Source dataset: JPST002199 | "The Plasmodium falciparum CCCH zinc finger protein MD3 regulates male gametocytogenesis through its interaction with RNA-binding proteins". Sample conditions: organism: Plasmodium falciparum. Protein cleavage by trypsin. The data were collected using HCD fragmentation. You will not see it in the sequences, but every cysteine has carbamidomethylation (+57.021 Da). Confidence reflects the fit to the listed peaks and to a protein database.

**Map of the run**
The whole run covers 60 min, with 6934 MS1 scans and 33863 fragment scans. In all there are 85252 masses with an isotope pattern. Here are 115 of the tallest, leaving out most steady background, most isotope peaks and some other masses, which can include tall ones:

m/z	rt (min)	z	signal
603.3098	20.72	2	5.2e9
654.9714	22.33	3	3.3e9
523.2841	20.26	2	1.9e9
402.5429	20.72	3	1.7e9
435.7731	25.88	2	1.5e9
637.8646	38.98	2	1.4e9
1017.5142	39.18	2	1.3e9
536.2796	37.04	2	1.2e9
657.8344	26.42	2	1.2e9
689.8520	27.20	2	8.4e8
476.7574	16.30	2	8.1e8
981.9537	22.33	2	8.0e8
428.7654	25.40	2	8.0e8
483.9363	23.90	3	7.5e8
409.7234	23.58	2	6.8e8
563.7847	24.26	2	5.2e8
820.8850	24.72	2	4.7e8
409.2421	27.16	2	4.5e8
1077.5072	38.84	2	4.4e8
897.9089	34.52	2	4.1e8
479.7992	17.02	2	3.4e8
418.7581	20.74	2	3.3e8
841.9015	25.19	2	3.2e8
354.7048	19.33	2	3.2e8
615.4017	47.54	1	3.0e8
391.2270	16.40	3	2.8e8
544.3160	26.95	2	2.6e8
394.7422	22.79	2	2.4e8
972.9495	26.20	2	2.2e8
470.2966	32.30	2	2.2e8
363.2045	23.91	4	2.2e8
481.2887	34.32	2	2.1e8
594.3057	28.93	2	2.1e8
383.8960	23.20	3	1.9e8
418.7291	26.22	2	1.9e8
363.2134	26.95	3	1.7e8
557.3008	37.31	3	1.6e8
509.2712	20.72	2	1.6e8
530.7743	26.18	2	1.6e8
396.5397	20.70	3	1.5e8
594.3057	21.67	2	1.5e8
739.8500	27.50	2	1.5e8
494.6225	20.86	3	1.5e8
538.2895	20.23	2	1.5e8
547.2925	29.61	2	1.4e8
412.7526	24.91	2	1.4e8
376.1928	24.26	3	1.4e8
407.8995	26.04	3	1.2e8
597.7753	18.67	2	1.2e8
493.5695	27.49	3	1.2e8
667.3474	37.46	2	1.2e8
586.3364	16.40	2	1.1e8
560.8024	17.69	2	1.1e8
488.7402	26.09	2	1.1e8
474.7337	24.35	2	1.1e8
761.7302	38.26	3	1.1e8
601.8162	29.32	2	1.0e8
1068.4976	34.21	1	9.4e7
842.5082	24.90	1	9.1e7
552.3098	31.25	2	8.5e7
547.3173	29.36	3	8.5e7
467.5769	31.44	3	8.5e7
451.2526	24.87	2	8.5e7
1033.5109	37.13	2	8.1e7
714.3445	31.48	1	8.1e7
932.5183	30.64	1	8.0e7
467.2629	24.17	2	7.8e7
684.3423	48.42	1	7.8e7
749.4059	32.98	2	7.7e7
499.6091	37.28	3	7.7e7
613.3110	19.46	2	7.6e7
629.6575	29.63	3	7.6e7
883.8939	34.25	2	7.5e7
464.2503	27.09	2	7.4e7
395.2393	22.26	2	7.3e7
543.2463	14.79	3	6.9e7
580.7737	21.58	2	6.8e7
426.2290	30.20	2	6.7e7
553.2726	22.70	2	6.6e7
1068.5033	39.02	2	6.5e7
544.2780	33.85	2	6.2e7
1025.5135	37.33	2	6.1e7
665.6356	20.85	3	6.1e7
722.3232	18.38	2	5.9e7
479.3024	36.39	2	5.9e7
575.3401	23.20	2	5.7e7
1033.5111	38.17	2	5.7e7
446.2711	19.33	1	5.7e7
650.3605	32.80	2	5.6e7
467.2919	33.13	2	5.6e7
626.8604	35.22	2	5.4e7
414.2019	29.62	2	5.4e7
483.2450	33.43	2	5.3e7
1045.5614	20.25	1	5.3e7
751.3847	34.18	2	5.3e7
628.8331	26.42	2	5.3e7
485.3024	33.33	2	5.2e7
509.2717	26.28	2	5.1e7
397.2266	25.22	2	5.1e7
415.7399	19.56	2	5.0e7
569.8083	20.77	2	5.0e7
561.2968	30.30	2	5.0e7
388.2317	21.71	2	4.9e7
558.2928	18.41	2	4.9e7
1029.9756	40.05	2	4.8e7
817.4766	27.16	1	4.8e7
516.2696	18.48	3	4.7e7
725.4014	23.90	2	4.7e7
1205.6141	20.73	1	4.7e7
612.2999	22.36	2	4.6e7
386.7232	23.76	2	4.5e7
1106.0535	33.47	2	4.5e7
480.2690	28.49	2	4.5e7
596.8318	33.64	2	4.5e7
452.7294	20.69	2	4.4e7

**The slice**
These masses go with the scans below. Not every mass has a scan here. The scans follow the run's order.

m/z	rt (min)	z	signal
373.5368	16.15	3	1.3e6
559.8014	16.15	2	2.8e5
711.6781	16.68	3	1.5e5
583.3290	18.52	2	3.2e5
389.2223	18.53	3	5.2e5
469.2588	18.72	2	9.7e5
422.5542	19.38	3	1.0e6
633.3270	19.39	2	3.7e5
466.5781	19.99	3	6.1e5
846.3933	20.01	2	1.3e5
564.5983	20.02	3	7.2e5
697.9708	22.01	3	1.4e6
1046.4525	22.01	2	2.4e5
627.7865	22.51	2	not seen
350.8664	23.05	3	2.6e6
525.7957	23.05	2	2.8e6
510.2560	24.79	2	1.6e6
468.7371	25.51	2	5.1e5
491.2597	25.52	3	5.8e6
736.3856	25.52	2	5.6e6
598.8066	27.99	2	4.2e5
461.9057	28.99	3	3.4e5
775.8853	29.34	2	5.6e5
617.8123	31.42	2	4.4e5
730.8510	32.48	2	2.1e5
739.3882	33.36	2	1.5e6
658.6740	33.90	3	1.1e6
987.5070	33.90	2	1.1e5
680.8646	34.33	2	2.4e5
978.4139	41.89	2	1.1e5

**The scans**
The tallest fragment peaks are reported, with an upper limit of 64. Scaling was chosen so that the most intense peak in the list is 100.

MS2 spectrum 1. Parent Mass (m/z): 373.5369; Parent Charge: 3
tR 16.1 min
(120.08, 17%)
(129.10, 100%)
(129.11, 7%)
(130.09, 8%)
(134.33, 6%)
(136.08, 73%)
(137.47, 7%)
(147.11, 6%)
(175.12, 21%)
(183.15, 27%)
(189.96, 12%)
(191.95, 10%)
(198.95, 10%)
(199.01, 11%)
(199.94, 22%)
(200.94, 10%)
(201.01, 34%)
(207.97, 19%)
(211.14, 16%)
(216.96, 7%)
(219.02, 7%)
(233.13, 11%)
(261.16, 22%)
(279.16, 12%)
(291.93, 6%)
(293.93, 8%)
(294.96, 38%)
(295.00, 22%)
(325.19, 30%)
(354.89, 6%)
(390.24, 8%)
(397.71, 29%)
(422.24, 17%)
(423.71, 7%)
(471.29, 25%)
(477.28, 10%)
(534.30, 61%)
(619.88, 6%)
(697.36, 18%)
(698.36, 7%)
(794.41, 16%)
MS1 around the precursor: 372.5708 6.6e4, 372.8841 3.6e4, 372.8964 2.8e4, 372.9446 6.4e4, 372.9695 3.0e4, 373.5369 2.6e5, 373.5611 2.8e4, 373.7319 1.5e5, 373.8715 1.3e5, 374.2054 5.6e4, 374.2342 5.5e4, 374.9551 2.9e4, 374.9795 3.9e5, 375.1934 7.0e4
Likeliest peptide: PLNPYGSSKR (confidence 0.99)
Explained peaks: 129.11 imm. R, 136.08 imm. Y, 175.12 y1, 183.15 a2, 211.14 b2, 325.19 b3, 390.24 y3, 397.71 y7^2+, 422.24 b4, 477.28 y4, 534.30 y5, 697.36 y6, 794.41 y7

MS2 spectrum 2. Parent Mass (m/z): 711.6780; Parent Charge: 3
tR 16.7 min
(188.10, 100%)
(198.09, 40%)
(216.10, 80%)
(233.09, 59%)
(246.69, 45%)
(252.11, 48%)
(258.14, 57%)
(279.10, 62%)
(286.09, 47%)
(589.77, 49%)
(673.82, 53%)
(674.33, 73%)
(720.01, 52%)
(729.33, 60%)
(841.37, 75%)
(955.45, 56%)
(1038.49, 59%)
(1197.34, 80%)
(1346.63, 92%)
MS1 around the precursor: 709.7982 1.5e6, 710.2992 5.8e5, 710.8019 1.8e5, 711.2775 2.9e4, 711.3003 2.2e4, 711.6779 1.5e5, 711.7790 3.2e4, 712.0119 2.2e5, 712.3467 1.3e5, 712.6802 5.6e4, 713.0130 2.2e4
Likeliest peptide: NTTDVKQPASHIYNNSSEK (confidence 0.60); else something unlisted (confidence 0.40)
Explained peaks: 188.10 a2, 198.09 b2-H2O, 216.10 b2, 258.14 y2-H2O, 589.77 y10^2+, 673.82 y12^2+, 729.33 y13-NH3^2+, 841.37 y7, 1346.63 y12

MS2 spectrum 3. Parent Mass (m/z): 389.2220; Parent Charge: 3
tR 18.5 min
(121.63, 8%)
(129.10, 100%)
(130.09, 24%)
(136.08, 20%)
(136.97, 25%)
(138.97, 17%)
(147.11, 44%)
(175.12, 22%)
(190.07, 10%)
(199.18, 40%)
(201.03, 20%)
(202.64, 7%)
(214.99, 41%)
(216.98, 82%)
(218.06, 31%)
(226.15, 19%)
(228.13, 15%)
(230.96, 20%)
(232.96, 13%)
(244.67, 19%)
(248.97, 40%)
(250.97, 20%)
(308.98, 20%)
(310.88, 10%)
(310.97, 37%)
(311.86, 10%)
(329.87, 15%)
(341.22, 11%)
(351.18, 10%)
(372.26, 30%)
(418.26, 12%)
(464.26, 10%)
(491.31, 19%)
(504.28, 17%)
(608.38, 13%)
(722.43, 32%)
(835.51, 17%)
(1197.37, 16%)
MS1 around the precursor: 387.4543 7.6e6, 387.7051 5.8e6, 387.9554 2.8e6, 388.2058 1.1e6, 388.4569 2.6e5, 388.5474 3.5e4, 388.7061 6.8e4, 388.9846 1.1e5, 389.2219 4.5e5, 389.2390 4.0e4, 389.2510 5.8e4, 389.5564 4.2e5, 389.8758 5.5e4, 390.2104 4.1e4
Likeliest peptide: GCILNVHPKK (confidence 0.99)
Explained peaks: 129.10 y1-H2O, 130.09 y1-NH3, 147.11 y1, 190.07 a2, 218.06 b2, 341.22 internal ILN, 351.18 internal NVH, 372.26 y3, 418.26 y7^2+, 491.31 y4-H2O, 608.38 y5, 722.43 y6, 835.51 y7

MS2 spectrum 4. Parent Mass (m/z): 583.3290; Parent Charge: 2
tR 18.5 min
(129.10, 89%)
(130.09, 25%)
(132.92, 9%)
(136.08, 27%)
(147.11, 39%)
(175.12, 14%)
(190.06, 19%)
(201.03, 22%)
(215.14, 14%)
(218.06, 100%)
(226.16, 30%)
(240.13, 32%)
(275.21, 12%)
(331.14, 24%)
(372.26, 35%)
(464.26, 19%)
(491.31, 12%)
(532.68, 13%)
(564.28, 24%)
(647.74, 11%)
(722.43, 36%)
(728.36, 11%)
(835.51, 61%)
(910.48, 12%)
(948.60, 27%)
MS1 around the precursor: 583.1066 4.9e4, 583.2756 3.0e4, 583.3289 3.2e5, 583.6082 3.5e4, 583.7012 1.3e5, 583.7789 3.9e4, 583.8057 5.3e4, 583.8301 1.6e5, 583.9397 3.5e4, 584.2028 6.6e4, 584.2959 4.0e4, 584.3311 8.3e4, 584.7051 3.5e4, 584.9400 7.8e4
The same neutral mass as scan 3, at another charge and at about the same time. Shared peaks include scan 3's b2, y1, y3, y6 and y7.
Likeliest peptide: GCILNVHPKK (confidence 0.99)
Explained peaks: 129.10 y1-H2O, 130.09 y1-NH3, 147.11 y1, 190.06 a2, 218.06 b2, 226.16 internal PK, 275.21 y2, 331.14 b3, 372.26 y3, 464.26 internal LNVH, 491.31 y4-H2O, 722.43 y6, 835.51 y7, 948.60 y8

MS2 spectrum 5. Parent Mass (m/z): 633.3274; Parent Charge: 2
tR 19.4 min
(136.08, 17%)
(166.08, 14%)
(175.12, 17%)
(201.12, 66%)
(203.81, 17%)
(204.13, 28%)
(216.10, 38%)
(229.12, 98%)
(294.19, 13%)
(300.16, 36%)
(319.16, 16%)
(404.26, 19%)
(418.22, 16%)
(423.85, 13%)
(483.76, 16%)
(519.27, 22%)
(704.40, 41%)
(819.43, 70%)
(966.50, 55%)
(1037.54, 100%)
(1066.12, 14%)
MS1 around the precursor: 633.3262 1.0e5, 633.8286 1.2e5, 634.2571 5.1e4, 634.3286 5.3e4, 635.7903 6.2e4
Likeliest peptide: VEAFDSNVTKR (confidence 0.99)
Explained peaks: 175.12 y1, 201.12 a2, 229.12 b2, 300.16 b3, 404.26 y3, 483.76 y8^2+, 519.27 y9^2+, 704.40 y6, 819.43 y7, 966.50 y8, 1037.54 y9

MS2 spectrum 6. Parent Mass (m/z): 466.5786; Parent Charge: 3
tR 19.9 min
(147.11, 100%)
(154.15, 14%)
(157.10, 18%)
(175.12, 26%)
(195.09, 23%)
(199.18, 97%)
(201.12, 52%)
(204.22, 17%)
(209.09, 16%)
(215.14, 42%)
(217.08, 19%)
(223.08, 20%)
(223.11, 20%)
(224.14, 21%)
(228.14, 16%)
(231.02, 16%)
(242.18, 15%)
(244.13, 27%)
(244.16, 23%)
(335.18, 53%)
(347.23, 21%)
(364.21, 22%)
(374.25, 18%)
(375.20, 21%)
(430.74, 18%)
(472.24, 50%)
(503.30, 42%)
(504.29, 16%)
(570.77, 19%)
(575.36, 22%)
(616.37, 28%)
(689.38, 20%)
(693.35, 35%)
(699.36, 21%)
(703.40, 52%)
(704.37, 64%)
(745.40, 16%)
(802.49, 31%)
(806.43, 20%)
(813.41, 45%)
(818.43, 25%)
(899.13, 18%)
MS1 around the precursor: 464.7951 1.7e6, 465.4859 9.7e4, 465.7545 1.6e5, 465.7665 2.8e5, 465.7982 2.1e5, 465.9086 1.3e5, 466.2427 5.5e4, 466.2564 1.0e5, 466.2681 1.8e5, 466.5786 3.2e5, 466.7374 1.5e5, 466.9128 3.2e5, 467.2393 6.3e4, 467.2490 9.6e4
Likeliest peptide: IKDDLNNIHGMK (confidence 0.99)
Explained peaks: 147.11 y1, 242.18 b2, 335.18 y3, 472.24 b4, 699.36 b6, 813.41 b7

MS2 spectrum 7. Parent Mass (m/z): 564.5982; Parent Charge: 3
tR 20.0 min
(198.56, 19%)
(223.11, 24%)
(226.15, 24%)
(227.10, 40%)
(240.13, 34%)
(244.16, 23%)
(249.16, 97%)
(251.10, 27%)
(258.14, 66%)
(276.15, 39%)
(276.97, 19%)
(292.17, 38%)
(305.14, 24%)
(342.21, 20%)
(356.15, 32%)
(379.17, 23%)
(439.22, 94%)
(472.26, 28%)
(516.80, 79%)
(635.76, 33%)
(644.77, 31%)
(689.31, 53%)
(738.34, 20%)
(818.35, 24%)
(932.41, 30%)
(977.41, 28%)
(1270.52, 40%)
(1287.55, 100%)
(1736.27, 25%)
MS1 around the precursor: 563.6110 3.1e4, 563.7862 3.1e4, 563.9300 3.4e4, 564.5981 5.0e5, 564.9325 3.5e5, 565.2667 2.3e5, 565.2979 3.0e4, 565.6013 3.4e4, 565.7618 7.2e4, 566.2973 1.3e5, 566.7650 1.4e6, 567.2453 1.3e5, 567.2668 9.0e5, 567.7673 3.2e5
Likeliest peptide: LYKPEENESYYEK (confidence 0.99)
Explained peaks: 223.11 internal SY-CO, 226.15 internal KP, 227.10 internal PE, 249.16 a2, 251.10 internal SY, 258.14 y2-H2O, 276.15 y2, 292.17 internal YK, 356.15 internal PEE, 439.22 y3, 635.76 y10-NH3^2+, 689.31 y5, 818.35 y6, 932.41 y7, 1270.52 y10-NH3, 1287.55 y10

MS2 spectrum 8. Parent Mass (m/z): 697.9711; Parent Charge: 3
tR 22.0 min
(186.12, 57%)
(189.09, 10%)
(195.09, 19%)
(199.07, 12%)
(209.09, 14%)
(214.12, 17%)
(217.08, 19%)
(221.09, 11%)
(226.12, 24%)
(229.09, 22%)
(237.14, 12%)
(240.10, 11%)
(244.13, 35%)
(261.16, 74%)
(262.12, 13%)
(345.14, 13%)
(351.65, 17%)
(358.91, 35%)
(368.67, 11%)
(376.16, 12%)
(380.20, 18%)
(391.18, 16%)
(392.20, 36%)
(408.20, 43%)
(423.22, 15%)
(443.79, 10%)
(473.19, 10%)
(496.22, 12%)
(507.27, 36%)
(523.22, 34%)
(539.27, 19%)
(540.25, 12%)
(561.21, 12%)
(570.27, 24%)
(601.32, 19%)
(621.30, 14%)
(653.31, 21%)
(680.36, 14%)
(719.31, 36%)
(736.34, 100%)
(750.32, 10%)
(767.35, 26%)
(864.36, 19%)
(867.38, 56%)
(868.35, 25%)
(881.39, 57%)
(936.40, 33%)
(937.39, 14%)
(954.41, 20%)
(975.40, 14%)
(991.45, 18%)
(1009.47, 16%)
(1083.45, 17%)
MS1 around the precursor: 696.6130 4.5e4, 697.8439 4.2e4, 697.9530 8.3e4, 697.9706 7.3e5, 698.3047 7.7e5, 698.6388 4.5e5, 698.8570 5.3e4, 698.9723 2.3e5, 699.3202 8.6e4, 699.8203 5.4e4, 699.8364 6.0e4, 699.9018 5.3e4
Likeliest peptide: NVGHVNDMSEQNNNFMNK (confidence 0.99)
Explained peaks: 186.12 a2, 189.09 internal SE-CO, 195.09 internal GH, 199.07 internal SE-H2O, 214.12 b2, 217.08 internal SE, 229.09 internal NN, 244.13 y2-NH3, 261.16 y2, 262.12 internal NF, 345.14 internal SEQ, 368.67 b7^2+, 376.16 internal NNF, 380.20 a4, 391.18 b4-NH3, 392.20 y3, 408.20 b4, 507.27 b5, 539.27 y4, 621.30 b6, 653.31 y5, 719.31 b7-NH3, 736.34 b7, 750.32 y6-NH3, 767.35 y6, 864.36 y7-NH3, 867.38 b8, 881.39 y7, 936.40 b9-H2O, 937.39 b9-NH3, 954.41 b9, 1083.45 b10

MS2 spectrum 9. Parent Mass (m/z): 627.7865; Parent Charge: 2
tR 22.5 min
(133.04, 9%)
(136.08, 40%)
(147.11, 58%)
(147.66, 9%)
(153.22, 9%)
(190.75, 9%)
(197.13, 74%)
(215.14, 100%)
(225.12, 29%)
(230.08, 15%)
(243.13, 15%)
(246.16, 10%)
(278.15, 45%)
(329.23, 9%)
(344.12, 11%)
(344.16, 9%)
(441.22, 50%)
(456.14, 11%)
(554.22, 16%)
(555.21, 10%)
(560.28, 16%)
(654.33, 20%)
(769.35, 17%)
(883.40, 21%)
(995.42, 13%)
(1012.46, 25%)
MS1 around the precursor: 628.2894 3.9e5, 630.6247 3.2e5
Likeliest peptide: ELENDNVYMK (confidence 0.99)
Explained peaks: 136.08 imm. Y, 147.11 y1, 215.14 a2, 225.12 b2-H2O, 230.08 internal ND, 243.13 b2, 278.15 y2, 441.22 y3, 654.33 y5, 769.35 y6, 883.40 y7, 995.42 y8-NH3, 1012.46 y8

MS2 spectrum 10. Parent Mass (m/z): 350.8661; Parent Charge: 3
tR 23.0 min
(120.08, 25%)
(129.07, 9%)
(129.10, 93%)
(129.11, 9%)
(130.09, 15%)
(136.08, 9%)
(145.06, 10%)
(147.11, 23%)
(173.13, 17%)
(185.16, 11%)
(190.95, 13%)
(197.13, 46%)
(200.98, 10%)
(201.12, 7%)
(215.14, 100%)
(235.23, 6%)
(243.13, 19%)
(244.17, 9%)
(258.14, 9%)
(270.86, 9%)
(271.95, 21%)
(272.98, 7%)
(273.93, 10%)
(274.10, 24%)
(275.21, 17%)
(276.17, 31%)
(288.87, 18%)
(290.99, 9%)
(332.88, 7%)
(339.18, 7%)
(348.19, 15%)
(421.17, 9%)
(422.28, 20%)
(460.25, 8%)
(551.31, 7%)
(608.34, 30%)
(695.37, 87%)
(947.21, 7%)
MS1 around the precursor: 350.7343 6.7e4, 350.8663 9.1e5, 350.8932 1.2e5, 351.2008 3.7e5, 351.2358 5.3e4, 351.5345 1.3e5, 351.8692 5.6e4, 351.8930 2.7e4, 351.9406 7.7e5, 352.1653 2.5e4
Likeliest peptide: LEISGEFKK (confidence 0.99)
Explained peaks: 120.08 imm. F, 129.10 y1-H2O, 130.09 y1-NH3, 145.06 internal SG, 147.11 y1, 173.13 internal IS-CO, 201.12 internal IS, 215.14 a2, 243.13 b2, 258.14 internal ISG, 274.10 internal SGE, 275.21 y2, 276.17 internal FK, 339.18 y6-H2O^2+, 348.19 y6^2+, 421.17 internal SGEF, 422.28 y3, 460.25 y8-H2O^2+, 608.34 y5, 695.37 y6

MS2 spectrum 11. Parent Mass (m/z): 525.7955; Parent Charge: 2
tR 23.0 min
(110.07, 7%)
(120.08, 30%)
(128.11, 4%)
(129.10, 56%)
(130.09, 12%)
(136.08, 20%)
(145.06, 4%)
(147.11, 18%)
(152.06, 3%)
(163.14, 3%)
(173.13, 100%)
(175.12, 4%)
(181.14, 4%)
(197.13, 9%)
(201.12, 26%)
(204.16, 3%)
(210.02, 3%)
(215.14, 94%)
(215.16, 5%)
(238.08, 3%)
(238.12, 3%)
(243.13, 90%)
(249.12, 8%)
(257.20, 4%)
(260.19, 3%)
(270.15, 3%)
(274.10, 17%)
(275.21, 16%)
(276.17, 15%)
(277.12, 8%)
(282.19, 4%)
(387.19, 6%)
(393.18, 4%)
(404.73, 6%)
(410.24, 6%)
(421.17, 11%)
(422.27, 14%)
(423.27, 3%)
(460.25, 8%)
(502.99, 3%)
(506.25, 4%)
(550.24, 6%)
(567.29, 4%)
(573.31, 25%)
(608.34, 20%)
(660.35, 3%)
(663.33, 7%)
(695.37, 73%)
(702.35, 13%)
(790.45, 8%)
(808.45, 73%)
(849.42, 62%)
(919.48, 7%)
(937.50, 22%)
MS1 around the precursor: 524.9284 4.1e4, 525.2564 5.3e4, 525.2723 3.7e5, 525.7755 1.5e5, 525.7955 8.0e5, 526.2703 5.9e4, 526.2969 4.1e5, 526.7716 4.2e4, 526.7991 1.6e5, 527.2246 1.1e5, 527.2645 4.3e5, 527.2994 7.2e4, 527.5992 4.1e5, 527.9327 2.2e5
Same neutral mass as scan 10, at another charge and at about the same time. Shared peaks include scan 10's b2, y1, y2, y3, y5 and y6.
Likeliest peptide: LEISGEFKK (confidence 0.99)
Explained peaks: 120.08 imm. F, 129.10 y1-H2O, 130.09 y1-NH3, 145.06 internal SG, 147.11 y1, 173.13 internal IS-CO, 201.12 internal IS, 215.14 a2, 243.13 b2, 249.12 internal EF-CO, 257.20 y2-H2O, 274.10 internal SGE, 275.21 y2, 276.17 internal FK, 277.12 internal EF, 387.19 internal EISG, 404.73 y7^2+, 421.17 internal SGEF, 422.27 y3, 460.25 y8-H2O^2+, 608.34 y5, 695.37 y6, 790.45 y7-H2O, 808.45 y7, 919.48 y8-H2O, 937.50 y8

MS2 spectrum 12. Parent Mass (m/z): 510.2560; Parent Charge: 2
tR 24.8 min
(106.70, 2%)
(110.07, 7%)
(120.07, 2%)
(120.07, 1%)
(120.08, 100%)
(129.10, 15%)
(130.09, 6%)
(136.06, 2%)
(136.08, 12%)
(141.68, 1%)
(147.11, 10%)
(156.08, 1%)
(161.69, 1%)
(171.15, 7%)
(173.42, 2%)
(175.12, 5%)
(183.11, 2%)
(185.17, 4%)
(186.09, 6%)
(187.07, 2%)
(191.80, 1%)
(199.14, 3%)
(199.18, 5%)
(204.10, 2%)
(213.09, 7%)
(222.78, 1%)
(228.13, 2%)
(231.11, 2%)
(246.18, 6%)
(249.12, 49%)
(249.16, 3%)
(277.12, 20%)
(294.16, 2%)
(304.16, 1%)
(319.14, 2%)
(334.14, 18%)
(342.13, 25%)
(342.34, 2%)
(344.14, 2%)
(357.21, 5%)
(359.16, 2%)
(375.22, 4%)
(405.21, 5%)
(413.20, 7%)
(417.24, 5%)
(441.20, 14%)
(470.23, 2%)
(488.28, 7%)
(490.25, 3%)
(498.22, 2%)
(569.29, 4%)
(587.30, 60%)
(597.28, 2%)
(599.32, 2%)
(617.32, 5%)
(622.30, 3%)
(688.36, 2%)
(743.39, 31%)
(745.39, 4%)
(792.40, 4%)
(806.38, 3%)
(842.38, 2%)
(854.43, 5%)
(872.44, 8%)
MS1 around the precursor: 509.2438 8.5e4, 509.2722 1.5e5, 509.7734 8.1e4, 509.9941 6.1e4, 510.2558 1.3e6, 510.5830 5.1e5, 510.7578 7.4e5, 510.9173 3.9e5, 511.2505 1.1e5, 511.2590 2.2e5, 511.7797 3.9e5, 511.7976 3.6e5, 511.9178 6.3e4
Likeliest peptide: FEGVPDEVK (confidence 0.99)
Explained peaks: 120.08 imm. F, 129.10 y1-H2O, 130.09 y1-NH3, 147.11 y1, 187.07 internal EG, 213.09 internal PD, 246.18 y2, 249.12 a2, 277.12 b2, 294.16 y5^2+, 334.14 b3, 342.13 internal PDE, 357.21 y3-H2O, 375.22 y3, 441.20 internal VPDE, 490.25 y4, 569.29 y5-H2O, 587.30 y5, 743.39 y7, 854.43 y8-H2O, 872.44 y8

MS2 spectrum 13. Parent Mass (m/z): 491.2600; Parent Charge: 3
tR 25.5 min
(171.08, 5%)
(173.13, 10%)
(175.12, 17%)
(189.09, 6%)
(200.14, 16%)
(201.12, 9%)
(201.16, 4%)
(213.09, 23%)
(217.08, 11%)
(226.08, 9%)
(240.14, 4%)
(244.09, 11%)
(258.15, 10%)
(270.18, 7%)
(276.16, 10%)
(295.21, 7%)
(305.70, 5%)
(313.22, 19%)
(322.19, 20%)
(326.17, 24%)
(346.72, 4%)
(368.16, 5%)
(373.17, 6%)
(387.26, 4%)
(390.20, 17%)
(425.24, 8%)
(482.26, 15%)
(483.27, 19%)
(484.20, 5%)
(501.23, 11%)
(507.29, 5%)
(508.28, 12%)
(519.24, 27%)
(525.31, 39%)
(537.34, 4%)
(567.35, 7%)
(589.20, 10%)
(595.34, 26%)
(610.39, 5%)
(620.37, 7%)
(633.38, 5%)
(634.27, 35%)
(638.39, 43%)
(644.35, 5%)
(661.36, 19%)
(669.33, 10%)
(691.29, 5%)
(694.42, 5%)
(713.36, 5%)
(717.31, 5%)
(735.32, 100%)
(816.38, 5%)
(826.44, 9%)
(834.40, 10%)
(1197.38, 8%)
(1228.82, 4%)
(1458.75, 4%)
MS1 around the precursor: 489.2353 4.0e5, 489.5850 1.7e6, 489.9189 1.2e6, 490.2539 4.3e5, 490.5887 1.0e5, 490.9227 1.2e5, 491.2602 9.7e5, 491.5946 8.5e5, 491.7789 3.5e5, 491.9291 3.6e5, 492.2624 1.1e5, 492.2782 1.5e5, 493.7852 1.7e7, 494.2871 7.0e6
Likeliest peptide: AKIPDLVTDENEK (confidence 0.99)
Explained peaks: 173.13 internal VT-CO, 189.09 internal TD-CO, 200.14 b2, 201.12 internal VT, 213.09 internal PD, 217.08 internal TD, 226.08 internal EN-H2O, 244.09 internal EN, 258.15 y2-H2O, 276.16 y2, 295.21 b3-H2O, 313.22 b3, 326.17 internal IPD, 368.16 y6^2+, 373.17 y3-NH3, 390.20 y3, 425.24 internal PDLV, 501.23 y4-H2O, 507.29 b5-H2O, 508.28 b5-NH3, 519.24 y4, 525.31 b5, 610.39 a6, 620.37 b6-H2O, 634.27 y5, 638.39 b6, 717.31 y6-H2O, 735.32 y6, 816.38 y7-H2O

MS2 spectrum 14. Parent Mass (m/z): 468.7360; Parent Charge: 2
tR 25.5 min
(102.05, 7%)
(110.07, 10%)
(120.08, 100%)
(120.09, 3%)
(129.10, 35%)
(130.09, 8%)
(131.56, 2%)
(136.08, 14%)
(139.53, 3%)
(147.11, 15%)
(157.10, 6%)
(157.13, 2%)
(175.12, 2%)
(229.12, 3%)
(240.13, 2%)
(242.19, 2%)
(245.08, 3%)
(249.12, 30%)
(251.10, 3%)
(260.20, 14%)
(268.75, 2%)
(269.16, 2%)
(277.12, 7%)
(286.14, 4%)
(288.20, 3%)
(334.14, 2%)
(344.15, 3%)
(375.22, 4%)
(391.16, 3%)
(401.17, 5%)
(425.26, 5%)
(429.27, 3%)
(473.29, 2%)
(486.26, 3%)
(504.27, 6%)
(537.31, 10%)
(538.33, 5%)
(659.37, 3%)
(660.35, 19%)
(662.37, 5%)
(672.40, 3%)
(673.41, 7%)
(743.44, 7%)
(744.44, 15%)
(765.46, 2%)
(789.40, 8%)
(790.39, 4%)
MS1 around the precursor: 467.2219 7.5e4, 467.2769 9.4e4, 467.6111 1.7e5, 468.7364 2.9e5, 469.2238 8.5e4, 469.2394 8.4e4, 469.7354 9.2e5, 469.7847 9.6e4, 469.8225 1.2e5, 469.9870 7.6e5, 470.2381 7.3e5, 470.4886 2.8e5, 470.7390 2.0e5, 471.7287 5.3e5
Likeliest peptide: FEGVEDLK (confidence 0.99)
Explained peaks: 102.05 imm. E, 120.08 imm. F, 129.10 y1-H2O, 130.09 y1-NH3, 147.11 y1, 157.10 internal GV, 229.12 internal VE, 242.19 y2-H2O, 245.08 internal ED, 249.12 a2, 260.20 y2, 277.12 b2, 334.14 b3, 344.15 internal VED, 375.22 y3, 401.17 internal GVED, 486.26 y4-H2O, 504.27 y4, 660.35 y6, 789.40 y7

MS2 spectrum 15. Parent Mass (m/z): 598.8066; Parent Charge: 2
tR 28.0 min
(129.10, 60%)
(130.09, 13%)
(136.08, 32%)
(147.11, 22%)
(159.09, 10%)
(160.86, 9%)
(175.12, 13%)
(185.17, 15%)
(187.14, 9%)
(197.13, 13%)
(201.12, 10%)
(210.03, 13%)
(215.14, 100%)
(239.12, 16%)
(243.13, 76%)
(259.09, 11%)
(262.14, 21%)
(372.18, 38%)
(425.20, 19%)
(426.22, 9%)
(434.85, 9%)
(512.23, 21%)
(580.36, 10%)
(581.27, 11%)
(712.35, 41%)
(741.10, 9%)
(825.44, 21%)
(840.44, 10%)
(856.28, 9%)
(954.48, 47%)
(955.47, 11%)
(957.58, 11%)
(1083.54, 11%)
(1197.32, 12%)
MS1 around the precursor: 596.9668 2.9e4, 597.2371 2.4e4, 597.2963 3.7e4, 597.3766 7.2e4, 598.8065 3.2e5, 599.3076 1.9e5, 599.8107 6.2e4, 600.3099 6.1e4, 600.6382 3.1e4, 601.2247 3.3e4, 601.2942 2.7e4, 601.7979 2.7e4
Likeliest peptide: LEELISSYDK (confidence 0.99)
Explained peaks: 129.10 y1-H2O, 130.09 y1-NH3, 136.08 imm. Y, 147.11 y1, 201.12 internal IS, 215.14 a2, 243.13 b2, 259.09 internal EE, 262.14 y2, 372.18 b3, 425.20 y3, 512.23 y4, 712.35 y6, 825.44 y7, 954.48 y8, 1083.54 y9

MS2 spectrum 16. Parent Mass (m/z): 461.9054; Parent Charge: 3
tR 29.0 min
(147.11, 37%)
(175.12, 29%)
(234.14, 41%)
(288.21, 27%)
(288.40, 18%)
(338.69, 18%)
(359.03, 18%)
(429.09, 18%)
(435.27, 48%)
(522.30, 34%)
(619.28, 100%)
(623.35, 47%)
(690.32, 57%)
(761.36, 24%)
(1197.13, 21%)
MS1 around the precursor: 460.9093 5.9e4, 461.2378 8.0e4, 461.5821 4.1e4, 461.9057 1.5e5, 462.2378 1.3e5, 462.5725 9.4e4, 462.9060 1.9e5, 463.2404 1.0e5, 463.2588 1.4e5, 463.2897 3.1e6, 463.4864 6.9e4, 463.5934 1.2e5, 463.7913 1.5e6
Likeliest peptide: FREADAATSFLR (confidence 0.99)
Explained peaks: 175.12 y1, 288.21 y2, 338.69 y6-H2O^2+, 435.27 y3, 522.30 y4, 619.28 b5, 623.35 y5, 690.32 b6, 761.36 b7

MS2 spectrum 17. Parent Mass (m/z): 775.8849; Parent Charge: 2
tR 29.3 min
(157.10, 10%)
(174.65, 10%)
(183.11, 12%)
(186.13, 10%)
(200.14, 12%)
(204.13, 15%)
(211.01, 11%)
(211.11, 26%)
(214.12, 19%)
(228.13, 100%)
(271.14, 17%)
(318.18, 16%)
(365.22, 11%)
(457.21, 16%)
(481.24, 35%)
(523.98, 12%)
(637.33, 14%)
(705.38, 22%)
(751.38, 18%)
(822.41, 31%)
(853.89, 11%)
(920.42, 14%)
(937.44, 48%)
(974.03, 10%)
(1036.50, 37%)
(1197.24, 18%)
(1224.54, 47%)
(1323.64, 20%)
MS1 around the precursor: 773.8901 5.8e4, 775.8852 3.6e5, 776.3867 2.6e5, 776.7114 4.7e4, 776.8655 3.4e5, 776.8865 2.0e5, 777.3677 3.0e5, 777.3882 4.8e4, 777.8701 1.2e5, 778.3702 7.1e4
Likeliest peptide: INVGMVDANGVYNGK (confidence 0.99)
Explained peaks: 157.10 internal VG, 186.13 y2-H2O, 200.14 a2, 204.13 y2, 211.11 b2-NH3, 214.12 internal NV, 228.13 b2, 318.18 y3, 481.24 y4, 637.33 y6, 751.38 y7, 822.41 y8, 920.42 y9-NH3, 937.44 y9, 1036.50 y10, 1323.64 y13

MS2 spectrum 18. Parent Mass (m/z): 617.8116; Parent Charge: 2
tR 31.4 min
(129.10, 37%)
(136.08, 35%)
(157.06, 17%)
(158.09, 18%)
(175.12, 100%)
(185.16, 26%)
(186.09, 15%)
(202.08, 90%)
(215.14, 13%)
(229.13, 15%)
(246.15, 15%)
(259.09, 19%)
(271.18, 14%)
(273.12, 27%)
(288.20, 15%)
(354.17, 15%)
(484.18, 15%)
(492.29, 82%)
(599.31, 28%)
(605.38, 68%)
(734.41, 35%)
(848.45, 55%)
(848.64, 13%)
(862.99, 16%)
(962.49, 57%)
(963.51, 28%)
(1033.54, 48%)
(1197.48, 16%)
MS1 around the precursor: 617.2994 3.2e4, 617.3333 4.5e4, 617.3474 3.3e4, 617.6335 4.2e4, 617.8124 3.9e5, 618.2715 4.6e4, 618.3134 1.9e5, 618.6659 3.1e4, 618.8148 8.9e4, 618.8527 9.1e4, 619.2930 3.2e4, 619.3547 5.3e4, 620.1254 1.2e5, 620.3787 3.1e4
Likeliest peptide: SNANNELGFLR (confidence 0.99)
Explained peaks: 158.09 y1-NH3, 175.12 y1, 186.09 internal NA, 202.08 b2, 271.18 y2-NH3, 273.12 b3, 288.20 y2, 484.18 b5-NH3, 492.29 y4, 605.38 y5, 734.41 y6, 848.45 y7, 962.49 y8, 1033.54 y9

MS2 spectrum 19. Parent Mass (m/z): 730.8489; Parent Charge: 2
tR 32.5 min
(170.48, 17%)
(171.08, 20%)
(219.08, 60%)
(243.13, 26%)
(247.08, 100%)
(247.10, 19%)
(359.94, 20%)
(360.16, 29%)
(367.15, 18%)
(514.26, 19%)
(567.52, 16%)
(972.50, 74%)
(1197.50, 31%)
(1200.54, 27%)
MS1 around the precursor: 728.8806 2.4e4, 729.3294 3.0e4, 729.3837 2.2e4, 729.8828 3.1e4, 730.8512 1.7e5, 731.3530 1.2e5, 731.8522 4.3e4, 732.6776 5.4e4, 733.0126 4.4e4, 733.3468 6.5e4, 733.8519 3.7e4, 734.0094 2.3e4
Likeliest peptide: DMLEPDESLIGNK (confidence 0.90)
Explained peaks: 219.08 a2, 243.13 internal LE, 247.08 b2, 360.16 b3, 972.50 y9, 1200.54 b11

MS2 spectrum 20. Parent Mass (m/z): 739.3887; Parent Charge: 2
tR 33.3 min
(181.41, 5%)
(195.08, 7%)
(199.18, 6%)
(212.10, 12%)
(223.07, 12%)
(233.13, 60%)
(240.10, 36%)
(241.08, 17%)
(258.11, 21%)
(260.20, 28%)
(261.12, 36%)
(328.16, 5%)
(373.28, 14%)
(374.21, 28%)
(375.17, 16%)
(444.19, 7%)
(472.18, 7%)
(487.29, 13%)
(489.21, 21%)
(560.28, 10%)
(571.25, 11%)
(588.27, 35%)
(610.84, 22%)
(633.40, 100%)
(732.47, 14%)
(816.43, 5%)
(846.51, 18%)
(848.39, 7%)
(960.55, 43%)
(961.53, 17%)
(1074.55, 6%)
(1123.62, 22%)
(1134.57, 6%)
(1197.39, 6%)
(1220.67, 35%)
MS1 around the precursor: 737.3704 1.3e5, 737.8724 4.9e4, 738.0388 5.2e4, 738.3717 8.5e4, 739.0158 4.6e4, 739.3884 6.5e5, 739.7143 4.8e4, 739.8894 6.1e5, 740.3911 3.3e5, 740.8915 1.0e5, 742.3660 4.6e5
Likeliest peptide: EQPYNNVPYILK (confidence 0.99)
Explained peaks: 233.13 internal PY-CO, 240.10 b2-H2O, 241.08 b2-NH3, 258.11 b2, 260.20 y2, 261.12 internal PY, 373.28 y3, 374.21 internal PYI, 375.17 internal PYN, 487.29 internal PYIL, 489.21 internal PYNN, 588.27 internal PYNNV, 610.84 y10^2+, 633.40 y5, 732.47 y6, 846.51 y7, 960.55 y8, 1123.62 y9, 1220.67 y10

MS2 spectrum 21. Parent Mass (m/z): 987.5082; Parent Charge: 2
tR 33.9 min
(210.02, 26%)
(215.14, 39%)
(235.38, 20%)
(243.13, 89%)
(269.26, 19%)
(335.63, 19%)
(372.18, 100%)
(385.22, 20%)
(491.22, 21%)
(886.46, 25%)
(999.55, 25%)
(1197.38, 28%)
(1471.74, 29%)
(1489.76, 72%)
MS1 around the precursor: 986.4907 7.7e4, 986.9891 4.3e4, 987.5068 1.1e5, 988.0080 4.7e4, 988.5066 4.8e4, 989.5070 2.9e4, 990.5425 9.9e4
Likeliest peptide: IEELPTEYITTADIHTK (confidence 0.90)
Explained peaks: 215.14 a2, 243.13 b2, 372.18 b3, 385.22 y3, 491.22 internal PTEY, 886.46 y8, 999.55 y9, 1471.74 y13-H2O, 1489.76 y13

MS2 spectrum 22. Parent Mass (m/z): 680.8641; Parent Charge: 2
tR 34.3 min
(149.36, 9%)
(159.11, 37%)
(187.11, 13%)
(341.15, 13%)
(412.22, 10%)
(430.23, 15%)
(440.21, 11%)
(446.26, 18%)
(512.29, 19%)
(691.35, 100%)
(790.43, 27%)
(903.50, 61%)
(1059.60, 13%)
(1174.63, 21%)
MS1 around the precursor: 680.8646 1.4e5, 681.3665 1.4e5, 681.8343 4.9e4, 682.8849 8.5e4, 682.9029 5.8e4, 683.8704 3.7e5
Likeliest peptide: SVDGVLVPGGFGTR (confidence 0.90)
Explained peaks: 159.11 a2, 187.11 b2, 341.15 b4-H2O, 440.21 b5-H2O, 691.35 y7, 790.43 y8, 903.50 y9, 1059.60 y11, 1174.63 y12

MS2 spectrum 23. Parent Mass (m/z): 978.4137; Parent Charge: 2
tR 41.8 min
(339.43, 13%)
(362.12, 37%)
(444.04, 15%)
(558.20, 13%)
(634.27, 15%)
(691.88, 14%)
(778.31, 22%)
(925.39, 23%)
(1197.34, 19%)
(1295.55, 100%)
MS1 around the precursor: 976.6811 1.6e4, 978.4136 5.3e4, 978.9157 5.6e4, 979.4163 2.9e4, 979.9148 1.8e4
Likeliest peptide: SNCWLPCLFGSPCSDR (confidence 0.90)
Explained peaks: 362.12 b3, 634.27 y5, 778.31 y7, 925.39 y8, 1295.55 y11

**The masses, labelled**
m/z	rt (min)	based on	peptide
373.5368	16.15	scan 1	PLNPYGSSKR
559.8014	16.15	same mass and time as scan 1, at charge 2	PLNPYGSSKR
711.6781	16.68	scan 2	NTTDVKQPASHIYNNSSEK (uncertain)
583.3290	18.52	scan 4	GCILNVHPKK
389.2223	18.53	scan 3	GCILNVHPKK
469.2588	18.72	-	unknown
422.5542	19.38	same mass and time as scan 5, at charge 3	VEAFDSNVTKR
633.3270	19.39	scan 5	VEAFDSNVTKR
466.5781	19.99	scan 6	IKDDLNNIHGMK
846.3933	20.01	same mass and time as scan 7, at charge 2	LYKPEENESYYEK
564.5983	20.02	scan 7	LYKPEENESYYEK
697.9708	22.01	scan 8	NVGHVNDMSEQNNNFMNK
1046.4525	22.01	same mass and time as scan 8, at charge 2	NVGHVNDMSEQNNNFMNK
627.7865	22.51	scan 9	ELENDNVYMK
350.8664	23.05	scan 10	LEISGEFKK
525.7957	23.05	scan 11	LEISGEFKK
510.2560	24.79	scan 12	FEGVPDEVK
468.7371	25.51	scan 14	FEGVEDLK
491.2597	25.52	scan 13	AKIPDLVTDENEK
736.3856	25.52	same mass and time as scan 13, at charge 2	AKIPDLVTDENEK
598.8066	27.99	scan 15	LEELISSYDK
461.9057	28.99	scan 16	FREADAATSFLR
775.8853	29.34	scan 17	INVGMVDANGVYNGK
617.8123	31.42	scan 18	SNANNELGFLR
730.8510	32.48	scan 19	DMLEPDESLIGNK
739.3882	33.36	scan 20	EQPYNNVPYILK
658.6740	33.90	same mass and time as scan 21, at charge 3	IEELPTEYITTADIHTK
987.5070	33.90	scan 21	IEELPTEYITTADIHTK
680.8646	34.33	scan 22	SVDGVLVPGGFGTR
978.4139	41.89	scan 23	SNCWLPCLFGSPCSDR